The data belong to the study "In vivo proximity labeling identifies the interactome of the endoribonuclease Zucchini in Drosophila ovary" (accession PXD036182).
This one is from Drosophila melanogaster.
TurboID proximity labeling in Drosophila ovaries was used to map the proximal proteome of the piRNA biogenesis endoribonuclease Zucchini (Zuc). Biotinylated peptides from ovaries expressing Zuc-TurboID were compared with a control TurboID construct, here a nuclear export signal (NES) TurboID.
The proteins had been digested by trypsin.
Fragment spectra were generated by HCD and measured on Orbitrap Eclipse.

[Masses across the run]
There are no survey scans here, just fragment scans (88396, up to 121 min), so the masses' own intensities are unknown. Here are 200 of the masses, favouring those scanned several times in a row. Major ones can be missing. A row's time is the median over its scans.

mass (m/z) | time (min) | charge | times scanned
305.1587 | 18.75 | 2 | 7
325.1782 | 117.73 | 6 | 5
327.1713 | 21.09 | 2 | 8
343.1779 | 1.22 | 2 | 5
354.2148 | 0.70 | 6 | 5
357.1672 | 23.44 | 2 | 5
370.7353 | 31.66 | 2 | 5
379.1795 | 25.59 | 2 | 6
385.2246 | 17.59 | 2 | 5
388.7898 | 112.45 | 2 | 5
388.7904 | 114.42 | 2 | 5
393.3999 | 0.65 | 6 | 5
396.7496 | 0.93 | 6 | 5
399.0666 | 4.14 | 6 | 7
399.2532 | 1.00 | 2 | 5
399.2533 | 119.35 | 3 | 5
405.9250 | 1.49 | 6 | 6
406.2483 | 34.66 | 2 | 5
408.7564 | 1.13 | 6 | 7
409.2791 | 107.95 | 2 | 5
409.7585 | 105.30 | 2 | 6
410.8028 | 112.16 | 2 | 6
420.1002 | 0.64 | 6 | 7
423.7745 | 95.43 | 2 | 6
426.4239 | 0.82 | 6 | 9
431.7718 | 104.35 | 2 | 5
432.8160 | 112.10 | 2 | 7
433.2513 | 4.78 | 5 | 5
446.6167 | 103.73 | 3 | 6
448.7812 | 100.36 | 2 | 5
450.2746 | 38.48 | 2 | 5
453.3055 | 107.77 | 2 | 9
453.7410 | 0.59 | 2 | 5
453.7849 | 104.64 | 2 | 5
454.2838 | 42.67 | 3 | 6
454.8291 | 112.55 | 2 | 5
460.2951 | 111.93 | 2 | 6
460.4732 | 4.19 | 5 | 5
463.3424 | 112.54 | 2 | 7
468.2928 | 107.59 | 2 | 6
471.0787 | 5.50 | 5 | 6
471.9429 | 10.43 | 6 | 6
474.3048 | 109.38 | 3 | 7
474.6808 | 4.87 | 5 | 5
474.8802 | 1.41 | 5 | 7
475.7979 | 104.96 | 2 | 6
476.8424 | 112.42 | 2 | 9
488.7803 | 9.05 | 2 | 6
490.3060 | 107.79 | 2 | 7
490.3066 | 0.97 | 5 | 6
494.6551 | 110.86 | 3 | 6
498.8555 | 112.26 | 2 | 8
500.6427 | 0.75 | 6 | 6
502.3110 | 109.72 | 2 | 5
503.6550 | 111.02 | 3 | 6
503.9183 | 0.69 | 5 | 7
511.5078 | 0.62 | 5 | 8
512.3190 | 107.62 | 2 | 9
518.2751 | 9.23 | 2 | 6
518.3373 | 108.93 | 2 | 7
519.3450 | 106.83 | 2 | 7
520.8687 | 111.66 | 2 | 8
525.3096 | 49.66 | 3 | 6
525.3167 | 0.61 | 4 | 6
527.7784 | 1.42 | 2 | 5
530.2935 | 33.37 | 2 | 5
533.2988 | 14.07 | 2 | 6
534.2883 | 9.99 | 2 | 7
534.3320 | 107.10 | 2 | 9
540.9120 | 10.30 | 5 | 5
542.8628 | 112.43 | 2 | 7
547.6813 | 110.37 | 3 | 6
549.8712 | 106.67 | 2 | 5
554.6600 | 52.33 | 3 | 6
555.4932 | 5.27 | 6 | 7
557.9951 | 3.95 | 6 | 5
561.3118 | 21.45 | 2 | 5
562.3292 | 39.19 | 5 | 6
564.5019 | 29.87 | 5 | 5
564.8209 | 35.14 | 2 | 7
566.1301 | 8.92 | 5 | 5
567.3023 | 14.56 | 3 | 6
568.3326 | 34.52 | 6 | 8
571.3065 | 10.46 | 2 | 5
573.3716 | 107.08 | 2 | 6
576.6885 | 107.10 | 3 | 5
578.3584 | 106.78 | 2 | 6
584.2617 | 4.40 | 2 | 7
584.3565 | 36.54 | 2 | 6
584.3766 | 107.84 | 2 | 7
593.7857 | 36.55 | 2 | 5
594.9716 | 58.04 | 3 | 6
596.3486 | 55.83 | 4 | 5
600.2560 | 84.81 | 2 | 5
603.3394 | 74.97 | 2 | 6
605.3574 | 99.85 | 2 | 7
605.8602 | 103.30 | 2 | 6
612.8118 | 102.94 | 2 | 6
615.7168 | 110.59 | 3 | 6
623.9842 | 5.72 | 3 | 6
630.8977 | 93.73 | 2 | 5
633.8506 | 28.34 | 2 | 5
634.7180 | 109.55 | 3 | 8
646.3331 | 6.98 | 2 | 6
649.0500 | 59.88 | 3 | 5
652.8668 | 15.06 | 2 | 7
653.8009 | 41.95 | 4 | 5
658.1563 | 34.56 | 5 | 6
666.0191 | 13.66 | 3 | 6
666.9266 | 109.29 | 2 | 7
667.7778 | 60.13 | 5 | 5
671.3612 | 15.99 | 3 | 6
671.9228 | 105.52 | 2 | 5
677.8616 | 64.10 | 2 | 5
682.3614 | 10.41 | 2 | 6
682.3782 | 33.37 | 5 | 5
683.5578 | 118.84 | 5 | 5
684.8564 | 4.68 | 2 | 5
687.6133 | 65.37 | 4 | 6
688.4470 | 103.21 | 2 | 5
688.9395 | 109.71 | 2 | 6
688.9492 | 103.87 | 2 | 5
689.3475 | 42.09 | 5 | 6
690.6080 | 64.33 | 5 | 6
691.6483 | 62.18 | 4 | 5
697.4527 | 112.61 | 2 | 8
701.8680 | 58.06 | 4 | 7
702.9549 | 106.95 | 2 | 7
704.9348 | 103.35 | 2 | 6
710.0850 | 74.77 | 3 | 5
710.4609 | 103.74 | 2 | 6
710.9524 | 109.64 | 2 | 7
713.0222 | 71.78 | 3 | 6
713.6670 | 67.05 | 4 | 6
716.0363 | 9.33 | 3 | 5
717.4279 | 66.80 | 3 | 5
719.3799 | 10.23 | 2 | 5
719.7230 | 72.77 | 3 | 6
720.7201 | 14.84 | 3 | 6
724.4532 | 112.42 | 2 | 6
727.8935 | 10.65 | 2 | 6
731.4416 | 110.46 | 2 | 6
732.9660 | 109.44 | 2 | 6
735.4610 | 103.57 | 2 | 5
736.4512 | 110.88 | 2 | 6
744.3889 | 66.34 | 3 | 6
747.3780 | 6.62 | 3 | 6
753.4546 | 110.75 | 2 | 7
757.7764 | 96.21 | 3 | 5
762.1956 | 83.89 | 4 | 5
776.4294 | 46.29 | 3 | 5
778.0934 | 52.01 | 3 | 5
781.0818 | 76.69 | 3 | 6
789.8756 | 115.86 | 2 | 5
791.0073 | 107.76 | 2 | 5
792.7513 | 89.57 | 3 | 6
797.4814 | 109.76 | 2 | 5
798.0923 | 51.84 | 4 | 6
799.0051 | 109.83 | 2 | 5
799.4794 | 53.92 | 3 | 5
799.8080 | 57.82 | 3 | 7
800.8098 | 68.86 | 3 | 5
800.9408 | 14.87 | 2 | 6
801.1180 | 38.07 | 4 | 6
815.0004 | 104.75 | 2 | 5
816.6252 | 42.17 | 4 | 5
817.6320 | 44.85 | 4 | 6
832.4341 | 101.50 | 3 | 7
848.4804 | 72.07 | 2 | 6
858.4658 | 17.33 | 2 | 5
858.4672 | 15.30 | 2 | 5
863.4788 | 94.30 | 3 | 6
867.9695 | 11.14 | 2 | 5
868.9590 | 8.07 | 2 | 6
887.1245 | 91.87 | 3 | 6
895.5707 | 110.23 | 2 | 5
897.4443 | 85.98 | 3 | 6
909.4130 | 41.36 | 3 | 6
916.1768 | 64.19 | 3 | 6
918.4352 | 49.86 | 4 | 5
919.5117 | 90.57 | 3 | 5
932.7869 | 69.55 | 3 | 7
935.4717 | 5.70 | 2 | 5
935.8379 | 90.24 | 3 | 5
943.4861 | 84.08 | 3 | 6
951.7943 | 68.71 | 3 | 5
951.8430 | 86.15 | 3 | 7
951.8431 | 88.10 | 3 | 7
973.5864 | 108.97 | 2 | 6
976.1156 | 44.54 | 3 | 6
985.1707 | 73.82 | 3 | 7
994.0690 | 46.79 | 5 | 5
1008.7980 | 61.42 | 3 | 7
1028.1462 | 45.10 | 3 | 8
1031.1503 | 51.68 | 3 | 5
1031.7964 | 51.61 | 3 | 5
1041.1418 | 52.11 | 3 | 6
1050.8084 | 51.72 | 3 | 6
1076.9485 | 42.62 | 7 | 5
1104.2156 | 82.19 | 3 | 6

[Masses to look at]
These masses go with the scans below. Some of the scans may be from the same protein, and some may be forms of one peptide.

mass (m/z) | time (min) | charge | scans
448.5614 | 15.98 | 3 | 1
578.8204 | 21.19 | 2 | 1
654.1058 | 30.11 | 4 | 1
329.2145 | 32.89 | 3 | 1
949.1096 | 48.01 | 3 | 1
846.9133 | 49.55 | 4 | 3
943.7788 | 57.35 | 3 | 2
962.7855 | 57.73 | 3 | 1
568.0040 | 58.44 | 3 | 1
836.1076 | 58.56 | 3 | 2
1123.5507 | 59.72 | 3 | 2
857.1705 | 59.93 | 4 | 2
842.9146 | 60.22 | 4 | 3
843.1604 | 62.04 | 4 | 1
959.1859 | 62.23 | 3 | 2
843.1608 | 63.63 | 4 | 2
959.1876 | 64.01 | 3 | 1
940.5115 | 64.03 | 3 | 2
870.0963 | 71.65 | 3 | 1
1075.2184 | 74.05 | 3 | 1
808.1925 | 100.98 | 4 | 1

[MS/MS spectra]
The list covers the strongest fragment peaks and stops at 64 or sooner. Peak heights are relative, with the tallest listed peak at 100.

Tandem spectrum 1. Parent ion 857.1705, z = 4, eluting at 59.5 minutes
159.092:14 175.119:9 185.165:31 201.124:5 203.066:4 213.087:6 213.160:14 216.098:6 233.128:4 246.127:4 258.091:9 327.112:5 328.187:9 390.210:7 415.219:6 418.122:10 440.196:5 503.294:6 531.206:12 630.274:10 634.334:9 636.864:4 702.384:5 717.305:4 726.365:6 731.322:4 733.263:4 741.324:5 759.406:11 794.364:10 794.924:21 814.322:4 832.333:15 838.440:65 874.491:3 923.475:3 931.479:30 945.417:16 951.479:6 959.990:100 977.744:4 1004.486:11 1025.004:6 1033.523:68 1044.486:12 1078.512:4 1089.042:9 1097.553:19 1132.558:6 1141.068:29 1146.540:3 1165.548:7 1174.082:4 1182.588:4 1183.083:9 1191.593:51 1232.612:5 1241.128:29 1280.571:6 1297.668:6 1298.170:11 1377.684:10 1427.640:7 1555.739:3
Peak labels:
159.092  immonium W
175.119  y1
185.165  a2
201.124  internal VT
203.066  internal DS
213.160  b2
216.098  internal SQ
258.091  internal PC[Carbamidomethyl]
328.187  b3
415.219  b4
418.122  internal PC[Carbamidomethyl]C[Carbamidomethyl]
531.206  internal PC[Carbamidomethyl]C[Carbamidomethyl]I
630.274  internal PC[Carbamidomethyl]C[Carbamidomethyl]IV
636.864  y10^2
702.384  y11^2
731.322  internal PC[Carbamidomethyl]C[Carbamidomethyl]IVT
759.406  y12^2
794.924  y13^2
814.322  b7-H2O
832.333  b7
838.440  y14^2
874.491  y7
931.479  y15^2
945.417  b8
951.479  y16-NH3^2
959.990  y16^2
1004.486  y25^3
1025.004  y17-NH3^2
1033.523  y17^2
1044.486  b9
1089.042  y18-NH3^2
1097.553  y18^2
1132.558  y19-NH3^2
1141.068  y19^2
1182.588  y20-H2O^2
1183.083  y20-NH3^2
1191.593  y20^2
1232.612  y21-NH3^2
1241.128  y21^2
1297.668  y22^2
1298.170  y22^2+i
1377.684  y23^2
Putative IDs:
1. LVDSPC[Carbamidomethyl]C[Carbamidomethyl]IVTSQFGWSANMERIMK[Carbamidomethyl]AQALR (50%)
2. LVDSPC[Carbamidomethyl]C[Carbamidomethyl]IVTSQFGWSANMERIM[Carbamidomethyl]KAQALR (15%)
Positional isomers that this scan does not fully resolve.

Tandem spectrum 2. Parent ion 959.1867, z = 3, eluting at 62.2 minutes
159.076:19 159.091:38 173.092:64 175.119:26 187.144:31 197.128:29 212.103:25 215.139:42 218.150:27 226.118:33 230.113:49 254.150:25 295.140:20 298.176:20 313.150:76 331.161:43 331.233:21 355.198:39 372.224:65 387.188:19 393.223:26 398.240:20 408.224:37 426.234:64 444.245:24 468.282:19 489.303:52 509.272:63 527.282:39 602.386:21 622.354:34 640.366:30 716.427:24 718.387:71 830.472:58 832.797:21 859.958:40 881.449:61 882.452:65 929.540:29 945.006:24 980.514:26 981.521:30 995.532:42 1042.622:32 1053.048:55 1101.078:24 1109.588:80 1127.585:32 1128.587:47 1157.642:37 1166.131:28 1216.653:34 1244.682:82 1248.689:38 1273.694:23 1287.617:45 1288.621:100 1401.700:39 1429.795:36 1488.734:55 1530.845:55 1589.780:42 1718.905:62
Peak labels:
159.076  internal GT
173.092  b2
187.144  internal TL-CO
197.128  internal TL-H2O
212.103  b3-H2O
215.139  internal TL
218.150  y2
230.113  b3
313.150  b4-H2O
331.161  b4
331.233  y3
387.188  internal IDTG
426.234  b5-H2O
444.245  b5
489.303  y5
527.282  b6-H2O
602.386  y6
640.366  b7-H2O
716.427  y7
830.472  y8
859.958  b17^2
929.540  y9
945.006  y18^2
995.532  y19^2
1042.622  y10
1053.048  y20^2
1101.078  y21-NH3^2
1109.588  y21^2
1128.587  b22-H2O^2
1157.642  b12
1166.131  y22^2
1216.653  y23^2
1244.682  y12
1429.795  y13
1530.845  y14
1718.905  b17
Putative IDs:
1. TAGTLTIIDTGIGMTK[Carbamidomethyl]SDLVNNLGTIAK (90%)

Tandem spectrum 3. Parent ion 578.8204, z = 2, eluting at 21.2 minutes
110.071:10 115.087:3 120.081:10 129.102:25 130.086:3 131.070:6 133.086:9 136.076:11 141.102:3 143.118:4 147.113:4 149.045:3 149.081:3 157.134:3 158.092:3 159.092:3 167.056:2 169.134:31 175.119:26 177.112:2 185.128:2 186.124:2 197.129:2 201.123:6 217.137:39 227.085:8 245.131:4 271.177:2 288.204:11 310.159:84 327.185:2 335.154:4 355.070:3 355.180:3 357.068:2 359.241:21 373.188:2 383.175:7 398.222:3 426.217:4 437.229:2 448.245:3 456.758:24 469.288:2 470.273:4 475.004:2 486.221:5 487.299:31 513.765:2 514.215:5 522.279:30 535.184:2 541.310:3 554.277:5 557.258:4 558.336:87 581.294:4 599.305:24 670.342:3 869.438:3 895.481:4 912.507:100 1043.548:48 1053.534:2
Peak labels:
157.134  internal AL-CO
158.092  y1-NH3
175.119  y1
185.128  internal AL
217.137  a2
245.131  b2
271.177  y2-NH3
288.204  y2
359.241  y3
426.217  b6-H2O^2
448.245  y6-NH3^2
456.758  y6^2
469.288  y4-H2O
470.273  y4-NH3
486.221  internal MK[Biotin]
487.299  y4
513.765  y7-NH3^2
522.279  y7^2
541.310  y5-NH3
554.277  internal K[Biotin]AQ
557.258  internal MK[Biotin]A
558.336  y5
581.294  b3-H2O
599.305  b3
670.342  b4
869.438  b6
895.481  y6-NH3
912.507  y6
1043.548  y7
Putative IDs:
1. IMK[Biotin]AQALR (90%)

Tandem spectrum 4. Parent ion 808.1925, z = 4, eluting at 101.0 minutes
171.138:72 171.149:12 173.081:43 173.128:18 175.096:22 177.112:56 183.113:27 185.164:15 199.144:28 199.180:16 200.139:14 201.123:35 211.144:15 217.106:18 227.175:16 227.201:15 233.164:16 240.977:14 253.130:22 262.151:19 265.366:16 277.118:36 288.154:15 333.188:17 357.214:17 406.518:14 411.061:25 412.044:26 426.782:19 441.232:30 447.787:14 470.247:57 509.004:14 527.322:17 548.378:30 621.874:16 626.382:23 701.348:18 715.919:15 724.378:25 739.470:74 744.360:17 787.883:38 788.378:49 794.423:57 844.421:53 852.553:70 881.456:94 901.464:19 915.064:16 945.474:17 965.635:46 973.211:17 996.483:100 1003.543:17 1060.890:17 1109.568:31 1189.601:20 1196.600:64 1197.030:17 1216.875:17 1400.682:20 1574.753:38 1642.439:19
Peak labels:
173.128  internal SL-CO
183.113  internal SL-H2O
199.180  internal IL-CO
201.123  internal SL
227.175  internal IL
262.151  y2
277.118  internal FE
288.154  internal LSS
333.188  y3
357.214  internal KDL
426.782  b8^2
441.232  y8^2
470.247  y4
527.322  b5
626.382  b6
739.470  b7
744.360  y14^2
787.883  y15^2
788.378  y15^2+i
794.423  y7
844.421  y16^2
852.553  b8
881.456  y8
965.635  b9
996.483  y9
1109.568  y10
1189.601  y22^2
1196.600  y11
1400.682  y13
1574.753  y15
Putative IDs:
1. AVKDLVILLFETSLLSSGFSLDSPQVHASR (99%)

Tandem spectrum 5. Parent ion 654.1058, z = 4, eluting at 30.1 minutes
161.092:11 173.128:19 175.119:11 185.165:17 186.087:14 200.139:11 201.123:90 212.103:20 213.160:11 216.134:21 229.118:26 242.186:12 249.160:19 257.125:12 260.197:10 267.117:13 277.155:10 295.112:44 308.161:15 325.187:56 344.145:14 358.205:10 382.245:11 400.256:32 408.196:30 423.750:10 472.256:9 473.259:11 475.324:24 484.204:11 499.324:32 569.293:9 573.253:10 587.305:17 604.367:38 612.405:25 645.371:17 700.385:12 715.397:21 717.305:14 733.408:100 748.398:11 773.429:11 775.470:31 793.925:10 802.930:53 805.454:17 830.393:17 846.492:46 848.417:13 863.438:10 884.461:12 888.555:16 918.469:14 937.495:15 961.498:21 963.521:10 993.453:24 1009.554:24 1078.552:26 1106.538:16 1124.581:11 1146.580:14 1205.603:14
Peak labels:
242.186  y2-H2O
260.197  y2
358.205  y6-H2O^2
382.245  b4-H2O
400.256  b4
423.750  y7^2
475.324  y4
499.324  b5
604.367  y5
612.405  b6
715.397  y6-H2O
733.408  y6
775.470  b7
793.925  b14-H2O^2
802.930  b14^2
846.492  y7
863.438  y14^2
884.461  b15^2
888.555  b8
1009.554  y8
1124.581  y9
Putative IDs:
1. GTKIVLYIKEDQTDYLEESKIK (99%)

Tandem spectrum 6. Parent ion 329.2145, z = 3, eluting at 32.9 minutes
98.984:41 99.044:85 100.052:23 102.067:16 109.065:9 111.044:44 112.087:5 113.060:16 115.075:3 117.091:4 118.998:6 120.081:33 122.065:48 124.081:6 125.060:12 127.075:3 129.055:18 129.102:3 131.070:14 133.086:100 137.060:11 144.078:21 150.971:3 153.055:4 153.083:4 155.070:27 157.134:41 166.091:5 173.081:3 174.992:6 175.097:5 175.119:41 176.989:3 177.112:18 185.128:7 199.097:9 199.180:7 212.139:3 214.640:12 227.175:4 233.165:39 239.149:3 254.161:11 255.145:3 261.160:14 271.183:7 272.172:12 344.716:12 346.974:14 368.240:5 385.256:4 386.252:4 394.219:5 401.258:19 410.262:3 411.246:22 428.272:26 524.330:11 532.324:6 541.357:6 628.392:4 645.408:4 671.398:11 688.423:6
Peak labels:
112.087  immonium R-NH3
120.081  immonium F
157.134  a2
175.119  y1
185.128  b2
214.640  y3^2
271.183  y4^2
344.716  y5^2
401.258  y6^2
410.262  y3-H2O
411.246  y3-NH3
428.272  y3
524.330  y4-NH3
541.357  y4
671.398  y5-NH3
688.423  y5
Putative IDs:
1. ALLFIPRR (98%)

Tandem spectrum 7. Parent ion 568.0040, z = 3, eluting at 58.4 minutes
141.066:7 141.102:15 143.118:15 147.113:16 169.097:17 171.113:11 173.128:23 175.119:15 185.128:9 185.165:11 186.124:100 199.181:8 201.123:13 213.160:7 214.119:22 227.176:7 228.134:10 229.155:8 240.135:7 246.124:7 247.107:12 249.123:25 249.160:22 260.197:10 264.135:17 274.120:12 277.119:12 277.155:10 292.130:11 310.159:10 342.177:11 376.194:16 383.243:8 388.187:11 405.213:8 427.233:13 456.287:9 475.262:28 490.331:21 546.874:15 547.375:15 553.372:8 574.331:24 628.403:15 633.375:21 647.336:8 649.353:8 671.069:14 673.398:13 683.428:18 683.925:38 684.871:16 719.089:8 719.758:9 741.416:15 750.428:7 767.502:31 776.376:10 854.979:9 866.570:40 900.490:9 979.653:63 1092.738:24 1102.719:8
Peak labels:
173.128  a2
175.119  y1
201.123  b2
376.194  y3
475.262  y4
574.331  y5
673.398  y6
750.428  y13^2
Putative IDs:
1. SILDNKVEKVVVSNR at M+2 (75%)

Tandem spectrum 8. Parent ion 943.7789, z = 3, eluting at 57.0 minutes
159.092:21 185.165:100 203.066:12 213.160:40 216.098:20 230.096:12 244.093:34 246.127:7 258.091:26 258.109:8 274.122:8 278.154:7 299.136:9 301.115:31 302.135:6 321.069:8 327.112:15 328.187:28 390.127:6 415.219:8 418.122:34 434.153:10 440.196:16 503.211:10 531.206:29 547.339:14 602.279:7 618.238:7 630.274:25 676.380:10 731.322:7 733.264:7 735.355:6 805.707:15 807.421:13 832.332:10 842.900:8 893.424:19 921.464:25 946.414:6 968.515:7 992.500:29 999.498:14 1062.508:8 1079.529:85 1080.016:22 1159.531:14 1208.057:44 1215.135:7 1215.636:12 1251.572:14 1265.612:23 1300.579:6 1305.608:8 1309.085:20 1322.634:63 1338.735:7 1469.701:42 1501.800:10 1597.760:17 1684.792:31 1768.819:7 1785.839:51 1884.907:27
Peak labels:
159.092  immonium W
185.165  a2
203.066  internal DS
213.160  b2
216.098  internal SQ
230.096  internal PC[Carbamidomethyl]-CO
246.127  internal C[Carbamidomethyl]I-CO
258.091  internal PC[Carbamidomethyl]
274.122  internal C[Carbamidomethyl]I
278.154  y2
302.135  internal VDS
321.069  internal C[Carbamidomethyl]C[Carbamidomethyl]
328.187  b3
415.219  b4
418.122  internal PC[Carbamidomethyl]C[Carbamidomethyl]
434.153  internal C[Carbamidomethyl]C[Carbamidomethyl]I
531.206  internal PC[Carbamidomethyl]C[Carbamidomethyl]I
547.339  y4
630.274  internal PC[Carbamidomethyl]C[Carbamidomethyl]IV
676.380  y5
731.322  internal PC[Carbamidomethyl]C[Carbamidomethyl]IVT
735.355  y12^2
807.421  y6
832.332  b7
842.900  y14^2
893.424  y15^2
921.464  y7
992.500  y8
999.498  y17^2
1062.508  y9-NH3
1079.529  y9
1159.531  y19^2
1208.057  y20^2
1251.572  y21^2
1265.612  y10
1300.579  y22-NH3^2
1305.608  y11-NH3
1309.085  y22^2
1322.634  y11
1469.701  y12
1597.760  y13
1684.792  y14
1768.819  y15-NH3
1785.839  y15
1884.907  y16
Putative IDs:
1. LVDSPC[Carbamidomethyl]C[Carbamidomethyl]IVTSQFGWSANMERIMK (99%)

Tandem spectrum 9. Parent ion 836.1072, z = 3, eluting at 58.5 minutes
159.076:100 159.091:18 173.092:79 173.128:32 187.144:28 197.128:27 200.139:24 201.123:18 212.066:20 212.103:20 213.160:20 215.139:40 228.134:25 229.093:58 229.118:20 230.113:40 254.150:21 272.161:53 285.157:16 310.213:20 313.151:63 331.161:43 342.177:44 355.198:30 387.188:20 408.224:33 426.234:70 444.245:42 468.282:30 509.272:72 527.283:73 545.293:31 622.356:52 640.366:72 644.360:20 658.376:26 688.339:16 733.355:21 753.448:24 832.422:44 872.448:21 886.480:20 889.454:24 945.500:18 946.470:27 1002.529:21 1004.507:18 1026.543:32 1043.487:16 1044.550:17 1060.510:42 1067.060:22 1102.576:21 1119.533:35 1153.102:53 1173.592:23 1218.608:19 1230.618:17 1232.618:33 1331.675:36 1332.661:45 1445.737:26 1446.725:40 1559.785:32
Against scan 2, the neutral mass is about 369.24 Da lighter. Shared peaks include scan 2's b2, b3, b4 and b5.
Peak labels:
159.076  y2-H2O
173.092  b2
187.144  internal TL-CO
197.128  internal TL-H2O
200.139  internal NL-CO
201.123  internal ID-CO
212.103  b3-H2O
213.160  internal LV
215.139  internal TL
228.134  internal NL
229.093  internal NN
229.118  internal ID
230.113  b3
272.161  y3-H2O
285.157  internal NLG
313.151  b4-H2O
331.161  b4
342.177  internal NNL
387.188  y4-NH3
426.234  b5-H2O
444.245  b5
527.283  b6-H2O
545.293  b6
640.366  b7-H2O
658.376  b7
753.448  b8-H2O
886.480  b9
945.500  b19^2
1026.543  b11-H2O
1044.550  b11
1445.737  y14-NH3
Putative IDs:
1. TAGTLTIIDTGIGMTKSDLVNNLGT (90%)

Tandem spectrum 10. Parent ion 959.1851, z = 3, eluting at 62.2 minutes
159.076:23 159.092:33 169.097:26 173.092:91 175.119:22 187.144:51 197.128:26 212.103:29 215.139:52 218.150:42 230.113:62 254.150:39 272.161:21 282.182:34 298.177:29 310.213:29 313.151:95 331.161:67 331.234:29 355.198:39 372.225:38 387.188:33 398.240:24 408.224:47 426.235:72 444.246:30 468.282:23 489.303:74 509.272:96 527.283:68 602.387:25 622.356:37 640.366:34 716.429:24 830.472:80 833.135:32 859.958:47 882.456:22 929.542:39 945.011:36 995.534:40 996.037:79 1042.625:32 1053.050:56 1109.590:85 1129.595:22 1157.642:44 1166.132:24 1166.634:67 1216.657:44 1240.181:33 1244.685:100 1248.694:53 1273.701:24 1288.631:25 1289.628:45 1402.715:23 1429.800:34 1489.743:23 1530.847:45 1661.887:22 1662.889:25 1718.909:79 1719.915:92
The same precursor as scan 2 and at about the same time. Shared peaks include that scan's y13, y14, y18^2, y19^2, y20^2, y21^2, y22^2 and y23^2.
Peak labels:
159.076  internal GT
173.092  b2
187.144  internal TL-CO
197.128  internal TL-H2O
212.103  b3-H2O
215.139  internal TL
218.150  y2
230.113  b3
254.150  internal GTL-H2O
272.161  internal GTL
313.151  b4-H2O
331.161  b4
331.234  y3
387.188  internal IDTG
426.235  b5-H2O
444.246  b5
489.303  y5
527.283  b6-H2O
602.387  y6
640.366  b7-H2O
716.429  y7
830.472  y8
859.958  b17^2
929.542  y9
945.011  y18^2
995.534  y19^2
996.037  y19^2+i
1042.625  y10
1053.050  y20^2
1109.590  y21^2
1157.642  b12
1166.132  y22^2
1216.657  y23^2
1244.685  y12
1429.800  y13
1530.847  y14
1661.887  y15
1662.889  y15+i
1718.909  b17
1719.915  b17+i
Putative IDs:
1. TAGTLTIIDTGIGMTK[Carbamidomethyl]SDLVNNLGTIAK (90%)

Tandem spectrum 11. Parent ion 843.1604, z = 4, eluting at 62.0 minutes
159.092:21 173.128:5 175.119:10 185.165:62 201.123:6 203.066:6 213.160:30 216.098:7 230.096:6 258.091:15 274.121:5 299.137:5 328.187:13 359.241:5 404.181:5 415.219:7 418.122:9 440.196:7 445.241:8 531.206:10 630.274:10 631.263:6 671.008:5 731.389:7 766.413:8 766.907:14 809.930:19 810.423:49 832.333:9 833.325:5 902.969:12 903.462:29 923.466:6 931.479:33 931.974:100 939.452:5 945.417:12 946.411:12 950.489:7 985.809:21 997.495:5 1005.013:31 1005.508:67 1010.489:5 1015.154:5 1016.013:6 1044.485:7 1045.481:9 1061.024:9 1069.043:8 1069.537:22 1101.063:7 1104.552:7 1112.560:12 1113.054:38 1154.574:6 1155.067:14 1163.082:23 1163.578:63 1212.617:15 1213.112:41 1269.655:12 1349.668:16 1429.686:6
Relative to scan 8, this peptide measures about 540.30 Da heavier. Recurring here: scan 8's b2, b3, b4 and b7. Shifted by that mass, divided by the ion's charge: that scan's y12^2 to 1005.508 (y17^2 here), y14^2 to 1113.054 (y19^2 here), y15^2 to 1163.578 (y20^2 here), y17^2 to 1269.655 (y22^2 here), y19^2 to 1429.686 (y24^2 here).
Peak labels:
159.092  immonium W
173.128  internal VT-CO
175.119  y1
185.165  a2
201.123  internal VT
203.066  internal DS
213.160  b2
216.098  internal SQ
230.096  internal PC[Carbamidomethyl]-CO
258.091  internal PC[Carbamidomethyl]
274.121  internal C[Carbamidomethyl]I
328.187  b3
359.241  y3
415.219  b4
418.122  internal PC[Carbamidomethyl]C[Carbamidomethyl]
531.206  internal PC[Carbamidomethyl]C[Carbamidomethyl]I
630.274  internal PC[Carbamidomethyl]C[Carbamidomethyl]IV
731.389  y12^2
766.907  y13^2
810.423  y14^2
832.333  b7
903.462  y15^2
923.466  y16-NH3^2
931.974  y16^2
945.417  b8
985.809  y25^3
1005.508  y17^2
1044.485  b9
1045.481  b9+i
1061.024  y18-NH3^2
1069.537  y18^2
1113.054  y19^2
1154.574  y20-H2O^2
1155.067  y20-NH3^2
1163.578  y20^2
1213.112  y21^2
1269.655  y22^2
1349.668  y23^2
1429.686  y24^2
Putative IDs:
1. LVDSPC[Carbamidomethyl]C[Carbamidomethyl]IVTSQFGWSANMERIMKAQ[Deamidated]ALR (50%)
2. LVDSPC[Carbamidomethyl]C[Carbamidomethyl]IVTSQFGWSAN[Deamidated]MERIMKAQALR (40%)
Positional isomers that this scan does not fully resolve.

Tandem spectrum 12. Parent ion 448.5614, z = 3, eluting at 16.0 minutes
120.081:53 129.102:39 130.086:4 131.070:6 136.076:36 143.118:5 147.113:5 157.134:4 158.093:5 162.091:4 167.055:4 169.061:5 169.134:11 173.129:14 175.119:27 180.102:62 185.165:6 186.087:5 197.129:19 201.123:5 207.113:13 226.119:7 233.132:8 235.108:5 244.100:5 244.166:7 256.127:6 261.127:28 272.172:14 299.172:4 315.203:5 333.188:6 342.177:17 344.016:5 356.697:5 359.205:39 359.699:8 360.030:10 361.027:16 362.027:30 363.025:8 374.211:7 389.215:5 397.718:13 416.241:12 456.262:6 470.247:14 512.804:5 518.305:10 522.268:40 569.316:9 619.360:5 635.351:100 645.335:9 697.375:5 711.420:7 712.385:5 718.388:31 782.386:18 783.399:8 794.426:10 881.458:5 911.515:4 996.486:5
Compared with scan 4, the neutral mass is about 1886.08 Da lighter. Recurring here: that scan's y3, y4, y7, y8 and y9.
Peak labels:
120.081  immonium F
158.093  y1-NH3
175.119  y1
207.113  a2
235.108  b2
333.188  y3
397.718  y7^2
470.247  y4
569.316  y5
697.375  y6
794.426  y7
881.458  y8
996.486  y9
Putative IDs:
1. FSLDSPQVHASR (99%)

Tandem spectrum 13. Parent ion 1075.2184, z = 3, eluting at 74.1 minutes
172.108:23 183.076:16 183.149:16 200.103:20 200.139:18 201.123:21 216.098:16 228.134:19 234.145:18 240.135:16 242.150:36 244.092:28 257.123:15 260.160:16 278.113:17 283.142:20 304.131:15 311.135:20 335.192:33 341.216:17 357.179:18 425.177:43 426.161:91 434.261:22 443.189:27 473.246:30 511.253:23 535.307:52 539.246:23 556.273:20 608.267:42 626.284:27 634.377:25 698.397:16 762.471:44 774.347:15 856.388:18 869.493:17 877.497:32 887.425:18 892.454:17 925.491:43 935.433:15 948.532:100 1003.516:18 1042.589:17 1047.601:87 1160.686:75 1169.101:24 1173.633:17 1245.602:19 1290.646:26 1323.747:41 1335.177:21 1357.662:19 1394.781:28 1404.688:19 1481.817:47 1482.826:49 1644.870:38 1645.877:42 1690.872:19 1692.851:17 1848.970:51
Peak labels:
172.108  a2
183.076  b2-NH3
200.103  b2
201.123  internal IS
234.145  y2
244.092  internal GAD
257.123  b3
311.135  b4-NH3
335.192  y3
357.179  internal GADI
425.177  b5-H2O
426.161  b5-NH3
434.261  y4
443.189  b5
535.307  y5
539.246  b6-NH3
556.273  b6
626.284  b7-NH3
634.377  y6
762.471  y7
774.347  b8
877.497  y8
887.425  b9
948.532  y9
1047.601  y10
1160.686  y11
1169.101  y22^2
1323.747  y12
1357.662  b14-H2O
1394.781  y13
1481.817  y14
1482.826  y14+i
1644.870  y15
1645.877  y15+i
1848.970  y17
Putative IDs:
1. QAGADISMIGQFGVGFYSAYLVADKVTVTSK (99%)

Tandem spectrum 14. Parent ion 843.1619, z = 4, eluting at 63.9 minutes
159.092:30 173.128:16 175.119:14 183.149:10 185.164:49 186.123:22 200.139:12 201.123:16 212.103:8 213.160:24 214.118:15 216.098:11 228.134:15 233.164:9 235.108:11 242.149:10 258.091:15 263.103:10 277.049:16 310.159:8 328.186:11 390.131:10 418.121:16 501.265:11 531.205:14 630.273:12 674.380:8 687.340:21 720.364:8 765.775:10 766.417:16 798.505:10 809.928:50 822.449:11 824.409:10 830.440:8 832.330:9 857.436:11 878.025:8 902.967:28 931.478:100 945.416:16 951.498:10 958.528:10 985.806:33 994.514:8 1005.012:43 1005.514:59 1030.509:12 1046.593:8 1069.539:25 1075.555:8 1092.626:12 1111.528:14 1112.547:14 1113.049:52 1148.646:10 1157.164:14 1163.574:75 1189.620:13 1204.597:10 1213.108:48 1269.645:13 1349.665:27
Relative to scan 8, this peptide measures about 540.30 Da heavier. Recurring here: that scan's b2, b3 and b7. Shifted by that mass, divided by the ion's charge: that scan's y14^2 to 1113.049 (y19^2 here), y15^2 to 1163.574 (y20^2 here), y17^2 to 1269.645 (y22^2 here).
Peak labels:
159.092  immonium W
173.128  internal VT-CO
175.119  y1
185.164  a2
200.139  internal KA
201.123  internal VT
213.160  b2
258.091  internal PC[Carbamidomethyl]
328.186  b3
418.121  internal PC[Carbamidomethyl]C[Carbamidomethyl]
531.205  internal PC[Carbamidomethyl]C[Carbamidomethyl]I
630.273  internal PC[Carbamidomethyl]C[Carbamidomethyl]IV
766.417  y13^2
809.928  y14^2
832.330  b7
902.967  y15^2
931.478  y16^2
945.416  b8
985.806  y25^3
1005.012  y17^2
1005.514  y17^2+i
1069.539  y18^2
1113.049  y19^2
1163.574  y20^2
1204.597  y21-NH3^2
1213.108  y21^2
1269.645  y22^2
1349.665  y23^2
Putative IDs:
1. LVDSPC[Carbamidomethyl]C[Carbamidomethyl]IVTSQ[Deamidated]FGWSANMERIMKAQALR (98%)

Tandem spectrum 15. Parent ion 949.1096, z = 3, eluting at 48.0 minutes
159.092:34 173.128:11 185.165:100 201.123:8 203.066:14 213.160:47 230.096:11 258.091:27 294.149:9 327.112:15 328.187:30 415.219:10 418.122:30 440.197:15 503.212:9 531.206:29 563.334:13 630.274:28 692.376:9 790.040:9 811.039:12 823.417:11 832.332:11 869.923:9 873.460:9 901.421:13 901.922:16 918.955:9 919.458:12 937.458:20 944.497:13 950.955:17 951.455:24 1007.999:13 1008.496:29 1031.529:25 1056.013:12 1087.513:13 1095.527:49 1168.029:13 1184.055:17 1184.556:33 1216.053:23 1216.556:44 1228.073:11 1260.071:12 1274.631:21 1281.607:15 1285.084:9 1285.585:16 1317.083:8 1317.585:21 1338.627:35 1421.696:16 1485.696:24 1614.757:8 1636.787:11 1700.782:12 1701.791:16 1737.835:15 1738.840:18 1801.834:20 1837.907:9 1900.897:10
Relative to scan 8, the neutral mass is about 15.99 Da heavier. The peaks in common include scan 8's b2, b3, b4 and b7. Moved by the same mass: scan 8's y2 to 294.149, y4 to 563.334, y5 to 692.376, y6 to 823.417, y7 to 937.458.
Peak labels:
159.092  immonium W
173.128  internal VT-CO
185.165  a2
201.123  internal VT
203.066  internal DS
213.160  b2
230.096  internal PC[Carbamidomethyl]-CO
258.091  internal PC[Carbamidomethyl]
294.149  y2
328.187  b3
415.219  b4
418.122  internal PC[Carbamidomethyl]C[Carbamidomethyl]
531.206  internal PC[Carbamidomethyl]C[Carbamidomethyl]I
563.334  y4
630.274  internal PC[Carbamidomethyl]C[Carbamidomethyl]IV
692.376  y5
823.417  y6
832.332  b7
873.460  y7-CH4SO
901.421  y15^2
901.922  y15^2+i
918.955  y16-CH4SO^2
919.458  y16-CH4SO^2+i
937.458  y7
944.497  y8-CH4SO
950.955  y16^2
951.455  y16^2+i
1008.496  y8
1031.529  y9-CH4SO
1087.513  y18^2
1095.527  y9
1184.055  y20-CH4SO^2
1184.556  y20-CH4SO^2+i
1216.053  y20^2
1216.556  y20^2+i
1274.631  y11-CH4SO
1281.607  y10
1285.084  y22-CH4SO^2
1285.585  y22-CH4SO^2+i
1317.083  y22^2
1317.585  y22^2+i
1338.627  y11
1421.696  y12-CH4SO
1485.696  y12
1636.787  y14-CH4SO
1700.782  y14
1701.791  y14+i
1737.835  y15-CH4SO
1738.840  y15-CH4SO+i
1801.834  y15
1900.897  y16
Putative IDs:
1. LVDSPC[Carbamidomethyl]C[Carbamidomethyl]IVTSQFGWSANMERIM[Oxidation]K (99%)

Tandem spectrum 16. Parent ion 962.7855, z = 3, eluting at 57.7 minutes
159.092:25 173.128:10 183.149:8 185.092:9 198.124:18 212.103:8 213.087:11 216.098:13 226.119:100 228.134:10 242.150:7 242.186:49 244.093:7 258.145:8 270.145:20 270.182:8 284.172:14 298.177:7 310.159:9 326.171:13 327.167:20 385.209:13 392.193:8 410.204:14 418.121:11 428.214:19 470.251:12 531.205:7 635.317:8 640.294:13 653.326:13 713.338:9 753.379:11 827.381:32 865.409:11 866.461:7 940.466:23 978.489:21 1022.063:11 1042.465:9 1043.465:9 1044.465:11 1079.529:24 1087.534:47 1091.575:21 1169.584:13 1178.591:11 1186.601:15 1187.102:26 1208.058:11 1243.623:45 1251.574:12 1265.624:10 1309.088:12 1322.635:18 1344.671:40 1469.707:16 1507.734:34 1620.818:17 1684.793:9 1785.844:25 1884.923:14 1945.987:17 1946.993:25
Peak labels:
159.092  immonium W
242.186  a2
270.182  b2
385.209  b3
418.121  internal PC[Carbamidomethyl]C[Carbamidomethyl]
531.205  internal PC[Carbamidomethyl]C[Carbamidomethyl]I
1079.529  y9
1208.058  y20^2
1251.574  y21^2
1265.624  y10
1309.088  y22^2
1322.635  y11
1469.707  y12
1684.793  y14
1785.844  y15
1884.923  y16
Putative IDs:
1. [Carbamidomethyl]-LVDSPC[Carbamidomethyl]C[Carbamidomethyl]IVTSQFGWSANMERIMK (35%)

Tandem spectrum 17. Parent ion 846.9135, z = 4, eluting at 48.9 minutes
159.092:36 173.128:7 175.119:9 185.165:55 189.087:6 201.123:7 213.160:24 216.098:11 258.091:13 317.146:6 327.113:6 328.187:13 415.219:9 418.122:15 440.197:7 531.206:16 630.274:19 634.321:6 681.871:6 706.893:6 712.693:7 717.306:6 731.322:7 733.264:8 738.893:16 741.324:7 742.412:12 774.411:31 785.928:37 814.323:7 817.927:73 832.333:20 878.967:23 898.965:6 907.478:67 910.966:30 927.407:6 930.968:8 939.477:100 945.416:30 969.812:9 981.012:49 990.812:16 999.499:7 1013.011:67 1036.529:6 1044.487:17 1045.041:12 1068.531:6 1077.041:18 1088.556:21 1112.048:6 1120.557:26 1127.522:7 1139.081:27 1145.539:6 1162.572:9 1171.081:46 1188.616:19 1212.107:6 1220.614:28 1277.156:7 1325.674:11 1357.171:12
Relative to scan 15, this peptide measures about 539.32 Da heavier. The peaks in common include scan 15's b2, b3, b4 and b7. Shifted by that mass, divided by the ion's charge: scan 15's y15^2 to 1171.081 (y20^2 here), y16^2 to 1220.614 (y21^2 here), y18^2 to 1357.171 (y23^2 here).
Peak labels:
159.092  immonium W
173.128  internal VT-CO
175.119  y1
185.165  a2
189.087  internal TS
201.123  internal VT
213.160  b2
216.098  internal SQ
258.091  internal PC[Carbamidomethyl]
317.146  internal TSQ
328.187  b3
415.219  b4
418.122  internal PC[Carbamidomethyl]C[Carbamidomethyl]
531.206  internal PC[Carbamidomethyl]C[Carbamidomethyl]I
630.274  internal PC[Carbamidomethyl]C[Carbamidomethyl]IV
681.871  y11^2
706.893  y12-CH4SO^2
731.322  internal PC[Carbamidomethyl]C[Carbamidomethyl]IVT
738.893  y12^2
742.412  y13-CH4SO^2
774.411  y13^2
785.928  y14-CH4SO^2
814.323  b7-H2O
817.927  y14^2
832.333  b7
878.967  y15-CH4SO^2
907.478  y16-CH4SO^2
910.966  y15^2
927.407  b8-H2O
930.968  y16-NH3^2
939.477  y16^2
945.416  b8
981.012  y17-CH4SO^2
990.812  y25^3
1013.011  y17^2
1044.487  b9
1045.041  y18-CH4SO^2
1068.531  y18-NH3^2
1077.041  y18^2
1088.556  y19-CH4SO^2
1112.048  y19-NH3^2
1120.557  y19^2
1127.522  b10-H2O
1139.081  y20-CH4SO^2
1145.539  b10
1162.572  y20-NH3^2
1171.081  y20^2
1188.616  y21-CH4SO^2
1212.107  y21-NH3^2
1220.614  y21^2
1277.156  y22^2
1357.171  y23^2
Putative IDs:
1. LVDSPC[Carbamidomethyl]C[Carbamidomethyl]IVTSQFGWSANMERIM[Oxidation]KAQALR (70%)
2. LVDSPC[Carbamidomethyl]C[Carbamidomethyl]IVTSQFGWSANM[Oxidation]ERIMKAQALR (30%)
Positional isomers that this scan does not fully resolve.

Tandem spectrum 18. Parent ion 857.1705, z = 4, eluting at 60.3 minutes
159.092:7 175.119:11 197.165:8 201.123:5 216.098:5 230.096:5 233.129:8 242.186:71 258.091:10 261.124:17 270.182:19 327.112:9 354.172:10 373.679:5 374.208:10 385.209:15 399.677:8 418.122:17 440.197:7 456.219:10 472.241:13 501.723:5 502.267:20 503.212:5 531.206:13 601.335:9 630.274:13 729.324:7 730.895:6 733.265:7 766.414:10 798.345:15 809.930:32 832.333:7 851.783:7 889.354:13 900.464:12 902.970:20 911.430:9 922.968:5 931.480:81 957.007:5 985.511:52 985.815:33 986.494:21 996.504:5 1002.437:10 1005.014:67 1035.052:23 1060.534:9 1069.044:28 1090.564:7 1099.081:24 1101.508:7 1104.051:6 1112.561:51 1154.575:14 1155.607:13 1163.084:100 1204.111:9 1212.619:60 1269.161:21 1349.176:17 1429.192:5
Relative to scan 14, this peptide measures about 56.03 Da heavier. Shared peaks include that scan's y1, y13^2, y14^2, y15^2, y16^2 and y17^2.
Peak labels:
159.092  immonium W
175.119  y1
201.123  internal VT
216.098  internal SQ
230.096  internal PC[Carbamidomethyl]-CO
242.186  a2
258.091  internal PC[Carbamidomethyl]
270.182  b2
385.209  b3
418.122  internal PC[Carbamidomethyl]C[Carbamidomethyl]
472.241  b4
531.206  internal PC[Carbamidomethyl]C[Carbamidomethyl]I
630.274  internal PC[Carbamidomethyl]C[Carbamidomethyl]IV
729.324  b6
730.895  y12^2
766.414  y13^2
809.930  y14^2
889.354  b7
902.970  y15^2
922.968  y16-NH3^2
931.480  y16^2
996.504  y17-NH3^2
1002.437  b8
1005.014  y17^2
1060.534  y18-NH3^2
1069.044  y18^2
1101.508  b9
1104.051  y19-NH3^2
1112.561  y19^2
1154.575  y20-NH3^2
1163.084  y20^2
1204.111  y21-NH3^2
1212.619  y21^2
1269.161  y22^2
1349.176  y23^2
1429.192  y24^2
Putative IDs:
1. [Carbamidomethyl]-LVDSPC[Carbamidomethyl]C[Carbamidomethyl]IVTSQFGWSANMERIMKAQALR (70%)

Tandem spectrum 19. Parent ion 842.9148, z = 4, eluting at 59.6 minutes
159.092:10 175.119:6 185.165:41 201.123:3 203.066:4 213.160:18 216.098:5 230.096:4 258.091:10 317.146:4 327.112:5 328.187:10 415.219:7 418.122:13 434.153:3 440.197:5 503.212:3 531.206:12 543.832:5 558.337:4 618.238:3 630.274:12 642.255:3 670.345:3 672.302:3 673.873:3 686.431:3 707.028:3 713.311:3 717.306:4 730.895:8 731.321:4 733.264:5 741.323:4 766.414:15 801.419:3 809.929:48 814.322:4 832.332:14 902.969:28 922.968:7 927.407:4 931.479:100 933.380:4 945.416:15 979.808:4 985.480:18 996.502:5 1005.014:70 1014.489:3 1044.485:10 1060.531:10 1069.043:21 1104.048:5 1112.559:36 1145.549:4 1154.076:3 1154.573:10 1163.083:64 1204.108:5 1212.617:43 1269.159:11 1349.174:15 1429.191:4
Relative to scan 14, the neutral mass is about 0.99 Da lighter. Recurring here: scan 14's b7, b8, y1, y13^2, y14^2, y15^2, y16^2 and y17^2. Shifted by that mass, divided by the ion's charge: scan 14's y18^2 to 1069.043, y19^2 to 1112.559, y20^2 to 1163.083, y21^2 to 1212.617, y22^2 to 1269.159.
Peak labels:
159.092  immonium W
175.119  y1
185.165  a2
201.123  internal VT
203.066  internal DS
213.160  b2
216.098  internal SQ
230.096  internal PC[Carbamidomethyl]-CO
258.091  internal PC[Carbamidomethyl]
317.146  internal TSQ
328.187  b3
415.219  b4
418.122  internal PC[Carbamidomethyl]C[Carbamidomethyl]
434.153  internal C[Carbamidomethyl]C[Carbamidomethyl]I
531.206  internal PC[Carbamidomethyl]C[Carbamidomethyl]I
543.832  y9^2
558.337  y5
630.274  internal PC[Carbamidomethyl]C[Carbamidomethyl]IV
670.345  y17^3
672.302  b6
673.873  y11^2
686.431  y6
730.895  y12^2
731.321  internal PC[Carbamidomethyl]C[Carbamidomethyl]IVT
766.414  y13^2
801.419  y14-NH3^2
809.929  y14^2
814.322  b7-H2O
832.332  b7
902.969  y15^2
922.968  y16-NH3^2
927.407  b8-H2O
931.479  y16^2
945.416  b8
985.480  y25^3
996.502  y17-NH3^2
1005.014  y17^2
1014.489  y26^3
1044.485  b9
1060.531  y18-NH3^2
1069.043  y18^2
1104.048  y19-NH3^2
1112.559  y19^2
1154.076  y20-H2O^2
1154.573  y20-NH3^2
1163.083  y20^2
1204.108  y21-NH3^2
1212.617  y21^2
1269.159  y22^2
1349.174  y23^2
1429.191  y24^2
Putative IDs:
1. LVDSPC[Carbamidomethyl]C[Carbamidomethyl]IVTSQFGWSANMERIMKAQALR (99%)

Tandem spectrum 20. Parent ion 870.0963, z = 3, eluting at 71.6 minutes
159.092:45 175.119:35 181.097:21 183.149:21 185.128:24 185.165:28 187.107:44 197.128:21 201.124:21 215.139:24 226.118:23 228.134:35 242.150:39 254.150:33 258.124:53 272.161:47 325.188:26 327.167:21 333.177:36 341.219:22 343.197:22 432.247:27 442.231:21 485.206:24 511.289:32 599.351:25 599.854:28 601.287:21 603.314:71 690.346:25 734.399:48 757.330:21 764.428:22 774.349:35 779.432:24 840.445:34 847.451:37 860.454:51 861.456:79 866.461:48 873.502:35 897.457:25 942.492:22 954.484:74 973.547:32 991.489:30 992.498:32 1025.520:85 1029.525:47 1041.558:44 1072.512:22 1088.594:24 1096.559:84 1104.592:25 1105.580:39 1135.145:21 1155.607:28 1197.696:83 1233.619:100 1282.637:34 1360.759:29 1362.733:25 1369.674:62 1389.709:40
Against scan 13, the neutral mass is about 615.37 Da lighter. The peaks in common include that scan's b8. Moved by the same mass: scan 13's y13 to 779.432 (y7 here), y14 to 866.461 (y8 here), y15 to 1029.525 (y9 here), y17 to 1233.619 (y11 here).
Peak labels:
333.177  y3
432.247  y4
774.349  b8
779.432  y7
866.461  y8
1029.525  y9
1072.512  b11
1233.619  y11
1389.709  y13
Putative IDs:
1. QAGADISMIGQFGVGFYSAYLVADK (90%)

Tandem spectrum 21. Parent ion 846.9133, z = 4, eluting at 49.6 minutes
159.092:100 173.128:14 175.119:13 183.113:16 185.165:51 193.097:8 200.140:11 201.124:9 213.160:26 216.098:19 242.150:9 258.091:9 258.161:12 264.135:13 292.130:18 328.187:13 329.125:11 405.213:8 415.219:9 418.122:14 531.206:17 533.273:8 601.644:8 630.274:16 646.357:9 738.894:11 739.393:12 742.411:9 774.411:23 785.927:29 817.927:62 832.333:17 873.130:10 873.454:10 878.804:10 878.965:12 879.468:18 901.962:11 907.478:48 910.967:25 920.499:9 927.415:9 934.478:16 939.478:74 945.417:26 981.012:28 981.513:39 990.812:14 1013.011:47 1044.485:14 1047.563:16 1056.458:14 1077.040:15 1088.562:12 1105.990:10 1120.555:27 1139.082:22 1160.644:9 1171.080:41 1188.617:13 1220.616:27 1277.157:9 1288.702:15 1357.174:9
Relative to scan 19, the neutral mass is about 15.99 Da heavier. Shared peaks include scan 19's b2, b3, b4, b7, b8, b9 and y1. Shifted by that mass, divided by the ion's charge: scan 19's y12^2 to 738.894, y13^2 to 774.411, y14^2 to 817.927, y15^2 to 910.967, y16^2 to 939.478.
Peak labels:
159.092  immonium W
173.128  internal VT-CO
175.119  y1
183.113  internal VT-H2O
185.165  a2
200.140  internal KA
201.124  internal VT
213.160  b2
216.098  internal SQ
258.091  internal PC[Carbamidomethyl]
328.187  b3
415.219  b4
418.122  internal PC[Carbamidomethyl]C[Carbamidomethyl]
531.206  internal PC[Carbamidomethyl]C[Carbamidomethyl]I
630.274  internal PC[Carbamidomethyl]C[Carbamidomethyl]IV
738.894  y12^2
739.393  y12^2+i
742.411  y13-CH4SO^2
774.411  y13^2
785.927  y14-CH4SO^2
817.927  y14^2
832.333  b7
878.965  y15-CH4SO^2
879.468  y15-CH4SO^2+i
901.962  y15-H2O^2
907.478  y16-CH4SO^2
910.967  y15^2
927.415  b8-H2O
939.478  y16^2
945.417  b8
981.012  y17-CH4SO^2
981.513  y17-CH4SO^2+i
990.812  y25^3
1013.011  y17^2
1044.485  b9
1077.040  y18^2
1088.562  y19-CH4SO^2
1120.555  y19^2
1139.082  y20-CH4SO^2
1171.080  y20^2
1188.617  y21-CH4SO^2
1220.616  y21^2
1277.157  y22^2
1357.174  y23^2
Putative IDs:
1. LVDSPC[Carbamidomethyl]C[Carbamidomethyl]IVTSQFGWSANMERIM[Oxidation]KAQALR (65%)
2. LVDSPC[Carbamidomethyl]C[Carbamidomethyl]IVTSQFGWSANM[Oxidation]ERIMKAQALR (30%)
Positional isomers that this scan does not fully resolve.

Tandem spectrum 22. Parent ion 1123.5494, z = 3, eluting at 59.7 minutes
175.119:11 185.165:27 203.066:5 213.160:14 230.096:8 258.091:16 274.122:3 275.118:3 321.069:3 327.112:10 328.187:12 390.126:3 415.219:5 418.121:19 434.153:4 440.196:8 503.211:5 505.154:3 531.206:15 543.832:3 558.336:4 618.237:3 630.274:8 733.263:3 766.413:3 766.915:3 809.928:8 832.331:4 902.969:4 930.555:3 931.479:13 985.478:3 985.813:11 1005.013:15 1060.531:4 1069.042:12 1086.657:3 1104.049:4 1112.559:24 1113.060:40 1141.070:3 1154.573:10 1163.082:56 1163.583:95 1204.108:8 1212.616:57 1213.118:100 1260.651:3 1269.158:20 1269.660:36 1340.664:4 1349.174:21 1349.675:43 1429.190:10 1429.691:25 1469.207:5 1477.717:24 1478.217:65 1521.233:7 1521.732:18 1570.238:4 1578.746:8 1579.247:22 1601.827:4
Same neutral mass as scan 19, in a different charge state and at about the same time. Recurring here: scan 19's y17^2, y18^2, y19^2, y20^2, y21^2, y22^2, y23^2 and y24^2.
Peak labels:
175.119  y1
185.165  a2
203.066  internal DS
213.160  b2
230.096  internal PC[Carbamidomethyl]-CO
258.091  internal PC[Carbamidomethyl]
274.122  internal C[Carbamidomethyl]I
321.069  internal C[Carbamidomethyl]C[Carbamidomethyl]
328.187  b3
415.219  b4
418.121  internal PC[Carbamidomethyl]C[Carbamidomethyl]
434.153  internal C[Carbamidomethyl]C[Carbamidomethyl]I
505.154  internal SPC[Carbamidomethyl]C[Carbamidomethyl]
531.206  internal PC[Carbamidomethyl]C[Carbamidomethyl]I
543.832  y9^2
558.336  y5
630.274  internal PC[Carbamidomethyl]C[Carbamidomethyl]IV
766.413  y13^2
766.915  y13^2+i
809.928  y14^2
832.331  b7
902.969  y15^2
930.555  y8
931.479  y16^2
1005.013  y17^2
1060.531  y18-NH3^2
1069.042  y18^2
1086.657  y9
1104.049  y19-NH3^2
1112.559  y19^2
1113.060  y19^2+i
1154.573  y20-NH3^2
1163.082  y20^2
1163.583  y20^2+i
1204.108  y21-NH3^2
1212.616  y21^2
1213.118  y21^2+i
1260.651  y22-NH3^2
1269.158  y22^2
1269.660  y22^2+i
1340.664  y23-NH3^2
1349.174  y23^2
1349.675  y23^2+i
1429.190  y24^2
1429.691  y24^2+i
1469.207  y25-NH3^2
1477.717  y25^2
1478.217  y25^2+i
1521.233  y26^2
1521.732  y26^2+i
1570.238  y27-NH3^2
1578.746  y27^2
1579.247  y27^2+i
1601.827  y14-NH3
Putative IDs:
1. LVDSPC[Carbamidomethyl]C[Carbamidomethyl]IVTSQFGWSANMERIMKAQALR (99%)

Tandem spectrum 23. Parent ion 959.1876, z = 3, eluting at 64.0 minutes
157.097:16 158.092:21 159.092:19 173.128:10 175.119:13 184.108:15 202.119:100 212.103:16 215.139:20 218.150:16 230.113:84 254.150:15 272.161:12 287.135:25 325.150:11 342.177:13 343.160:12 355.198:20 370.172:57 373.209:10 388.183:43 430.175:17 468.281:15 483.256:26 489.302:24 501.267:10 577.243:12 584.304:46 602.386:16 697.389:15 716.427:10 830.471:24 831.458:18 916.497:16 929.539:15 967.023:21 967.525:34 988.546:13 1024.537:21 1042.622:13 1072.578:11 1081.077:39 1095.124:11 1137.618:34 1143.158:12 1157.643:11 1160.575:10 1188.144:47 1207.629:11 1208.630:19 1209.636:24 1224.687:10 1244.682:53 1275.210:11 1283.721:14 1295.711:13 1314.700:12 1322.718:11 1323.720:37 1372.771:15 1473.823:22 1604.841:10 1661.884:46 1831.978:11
The same precursor as scan 2, but 2 min later. A modification may sit on another residue here, which would move the fragments between the two sites. The peaks in common include scan 2's y2, y5, y6, y7, y8, y9, y10 and y12.
Peak labels:
202.119  a2
212.103  b2-H2O
215.139  internal TL
218.150  y2
230.113  b2
254.150  internal GTL-H2O
272.161  internal GTL
287.135  b3
342.177  internal NNL
370.172  b4-H2O
373.209  internal GTLT
388.183  b4
483.256  b5-H2O
489.302  y5
501.267  b5
584.304  b6-H2O
602.386  y6
697.389  b7-H2O
716.427  y7
830.471  y8
916.497  y18^2
929.539  y9
967.023  y19^2
967.525  y19^2+i
1024.537  y20^2
1042.622  y10
1081.077  y21^2
1137.618  y22^2
1157.643  y11
1188.144  y23^2
1244.682  y12
1323.720  y26^2
1372.771  y13
1473.823  y14
1661.884  y16
1831.978  y18
Putative IDs:
1. [Carbamidomethyl]-TAGTLTIIDTGIGMTKSDLVNNLGTIAK (70%)

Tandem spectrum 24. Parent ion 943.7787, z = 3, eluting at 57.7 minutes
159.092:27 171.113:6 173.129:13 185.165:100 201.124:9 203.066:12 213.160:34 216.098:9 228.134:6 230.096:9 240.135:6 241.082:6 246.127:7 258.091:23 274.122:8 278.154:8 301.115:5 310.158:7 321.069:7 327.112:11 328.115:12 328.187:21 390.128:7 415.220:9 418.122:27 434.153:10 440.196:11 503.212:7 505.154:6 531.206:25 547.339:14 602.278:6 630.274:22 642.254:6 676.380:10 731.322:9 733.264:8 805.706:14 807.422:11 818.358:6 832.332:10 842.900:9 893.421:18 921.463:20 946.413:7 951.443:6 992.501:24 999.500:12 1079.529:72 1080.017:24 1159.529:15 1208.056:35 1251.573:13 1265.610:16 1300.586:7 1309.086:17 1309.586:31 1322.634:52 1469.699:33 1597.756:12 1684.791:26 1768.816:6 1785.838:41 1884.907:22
Same precursor as scan 8. Shared peaks include that scan's y15, y15^2, y16, y17^2, y19^2, y20^2, y21^2 and y22^2.
Peak labels:
159.092  immonium W
173.129  internal VT-CO
185.165  a2
201.124  internal VT
203.066  internal DS
213.160  b2
216.098  internal SQ
230.096  internal PC[Carbamidomethyl]-CO
246.127  internal C[Carbamidomethyl]I-CO
258.091  internal PC[Carbamidomethyl]
274.122  internal C[Carbamidomethyl]I
278.154  y2
321.069  internal C[Carbamidomethyl]C[Carbamidomethyl]
328.187  b3
415.220  b4
418.122  internal PC[Carbamidomethyl]C[Carbamidomethyl]
434.153  internal C[Carbamidomethyl]C[Carbamidomethyl]I
505.154  internal SPC[Carbamidomethyl]C[Carbamidomethyl]
531.206  internal PC[Carbamidomethyl]C[Carbamidomethyl]I
547.339  y4
630.274  internal PC[Carbamidomethyl]C[Carbamidomethyl]IV
676.380  y5
731.322  internal PC[Carbamidomethyl]C[Carbamidomethyl]IVT
807.422  y6
832.332  b7
842.900  y14^2
893.421  y15^2
921.463  y7
992.501  y8
999.500  y17^2
1079.529  y9
1159.529  y19^2
1208.056  y20^2
1251.573  y21^2
1265.610  y10
1309.086  y22^2
1309.586  y22^2+i
1322.634  y11
1469.699  y12
1597.756  y13
1684.791  y14
1768.816  y15-NH3
1785.838  y15
1884.907  y16
Putative IDs:
1. LVDSPC[Carbamidomethyl]C[Carbamidomethyl]IVTSQFGWSANMERIMK (99%)

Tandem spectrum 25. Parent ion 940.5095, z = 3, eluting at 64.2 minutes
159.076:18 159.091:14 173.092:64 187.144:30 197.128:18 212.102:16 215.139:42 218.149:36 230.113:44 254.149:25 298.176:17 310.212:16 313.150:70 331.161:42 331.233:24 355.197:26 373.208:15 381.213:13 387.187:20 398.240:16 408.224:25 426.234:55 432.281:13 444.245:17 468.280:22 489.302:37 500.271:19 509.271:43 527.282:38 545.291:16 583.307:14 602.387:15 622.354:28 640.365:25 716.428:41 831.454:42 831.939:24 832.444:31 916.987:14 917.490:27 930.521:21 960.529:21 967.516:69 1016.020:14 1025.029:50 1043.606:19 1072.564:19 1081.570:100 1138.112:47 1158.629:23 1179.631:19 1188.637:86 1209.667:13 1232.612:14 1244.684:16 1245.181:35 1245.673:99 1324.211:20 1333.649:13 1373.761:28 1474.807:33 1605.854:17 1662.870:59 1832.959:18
Compared with scan 10, the neutral mass is about 56.03 Da lighter. Shared peaks include that scan's b3, b4, b5, y2, y3, y5, y6 and y7. Moved by the same mass, divided by the ion's charge: scan 10's y13 to 1373.761, y14 to 1474.807, y15 to 1605.854, y18^2 to 916.987, y19^2 to 967.516.
Peak labels:
159.076  internal GT
173.092  b2
187.144  internal TL-CO
197.128  internal TL-H2O
212.102  b3-H2O
215.139  internal TL
218.149  y2
230.113  b3
313.150  b4-H2O
331.161  b4
331.233  y3
373.208  internal GTLT
387.187  internal IDTG
426.234  b5-H2O
432.281  y4
444.245  b5
489.302  y5
527.282  b6-H2O
545.291  b6
602.387  y6
640.365  b7-H2O
716.428  y7
831.454  y8
831.939  y16^2
832.444  y16^2+i
916.987  y18^2
917.490  y18^2+i
930.521  y9
967.516  y19^2
1016.020  y20-H2O^2
1025.029  y20^2
1043.606  y10
1072.564  y21-H2O^2
1081.570  y21^2
1138.112  y22^2
1158.629  y11
1179.631  y23-H2O^2
1188.637  y23^2
1245.181  y24^2
1245.673  y12
1324.211  y26^2
1373.761  y13
1474.807  y14
1605.854  y15
1662.870  y16
1832.959  y18
Putative IDs:
1. TAGTLTIIDTGIGMTKSDLVN[Deamidated]NLGTIAK (95%)

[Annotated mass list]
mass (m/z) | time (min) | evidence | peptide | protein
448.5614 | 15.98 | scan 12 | FSLDSPQVHASR | Hsp83
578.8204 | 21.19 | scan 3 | IMK[Biotin]AQALR | Hsp83
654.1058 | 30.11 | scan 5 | GTKIVLYIKEDQTDYLEESKIK | Hsp83
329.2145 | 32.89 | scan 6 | ALLFIPRR | Hsp83
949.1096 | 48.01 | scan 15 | LVDSPC[Carbamidomethyl]C[Carbamidomethyl]IVTSQFGWSANMERIM[Oxidation]K | Hsp83
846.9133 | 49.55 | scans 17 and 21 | LVDSPC[Carbamidomethyl]C[Carbamidomethyl]IVTSQFGWSANMERIM[Oxidation]KAQALR (site uncertain) | Hsp83
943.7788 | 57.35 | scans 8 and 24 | LVDSPC[Carbamidomethyl]C[Carbamidomethyl]IVTSQFGWSANMERIMK | Hsp83
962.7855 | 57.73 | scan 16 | [Carbamidomethyl]-LVDSPC[Carbamidomethyl]C[Carbamidomethyl]IVTSQFGWSANMERIMK (only a guess) | Hsp83, if the peptide is right
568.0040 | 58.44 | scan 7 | SILDNKVEKVVVSNR at M+2 (uncertain) | Hsp83, if the peptide is right
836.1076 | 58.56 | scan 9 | TAGTLTIIDTGIGMTKSDLVNNLGT | Hsp83
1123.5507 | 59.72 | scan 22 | LVDSPC[Carbamidomethyl]C[Carbamidomethyl]IVTSQFGWSANMERIMKAQALR | Hsp83
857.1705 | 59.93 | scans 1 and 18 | [Carbamidomethyl]-LVDSPC[Carbamidomethyl]C[Carbamidomethyl]IVTSQFGWSANMERIMKAQALR (uncertain) | Hsp83, if the peptide is right
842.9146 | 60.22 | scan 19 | LVDSPC[Carbamidomethyl]C[Carbamidomethyl]IVTSQFGWSANMERIMKAQALR | Hsp83
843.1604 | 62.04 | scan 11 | LVDSPC[Carbamidomethyl]C[Carbamidomethyl]IVTSQFGWSANMERIMKAQ[Deamidated]ALR (site uncertain) | Hsp83
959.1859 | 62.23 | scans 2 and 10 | TAGTLTIIDTGIGMTK[Carbamidomethyl]SDLVNNLGTIAK | Hsp83
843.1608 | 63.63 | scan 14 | LVDSPC[Carbamidomethyl]C[Carbamidomethyl]IVTSQ[Deamidated]FGWSANMERIMKAQALR | Hsp83
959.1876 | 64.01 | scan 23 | [Carbamidomethyl]-TAGTLTIIDTGIGMTKSDLVNNLGTIAK (uncertain) | Hsp83, if the peptide is right
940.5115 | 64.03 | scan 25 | TAGTLTIIDTGIGMTKSDLVN[Deamidated]NLGTIAK | Hsp83
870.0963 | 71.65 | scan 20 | QAGADISMIGQFGVGFYSAYLVADK | Hsp83
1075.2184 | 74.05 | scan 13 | QAGADISMIGQFGVGFYSAYLVADKVTVTSK | Hsp83
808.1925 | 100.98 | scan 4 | AVKDLVILLFETSLLSSGFSLDSPQVHASR | Hsp83

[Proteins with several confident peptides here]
- Scans 2, 3, 4, 5, 6, 8, 9, 10, 11, 12, 13, 14, 15, 17, 19, 20, 21, 22, 24 and 25: 11 peptides of Heat shock protein 83 (Hsp83, P02828). These scans cover residues 73-100, 111-141, 171-192, 324-331, 577-605 and 643-672 of its 717 residues. Scans 1, 7, 16, 18 and 23 may belong here too.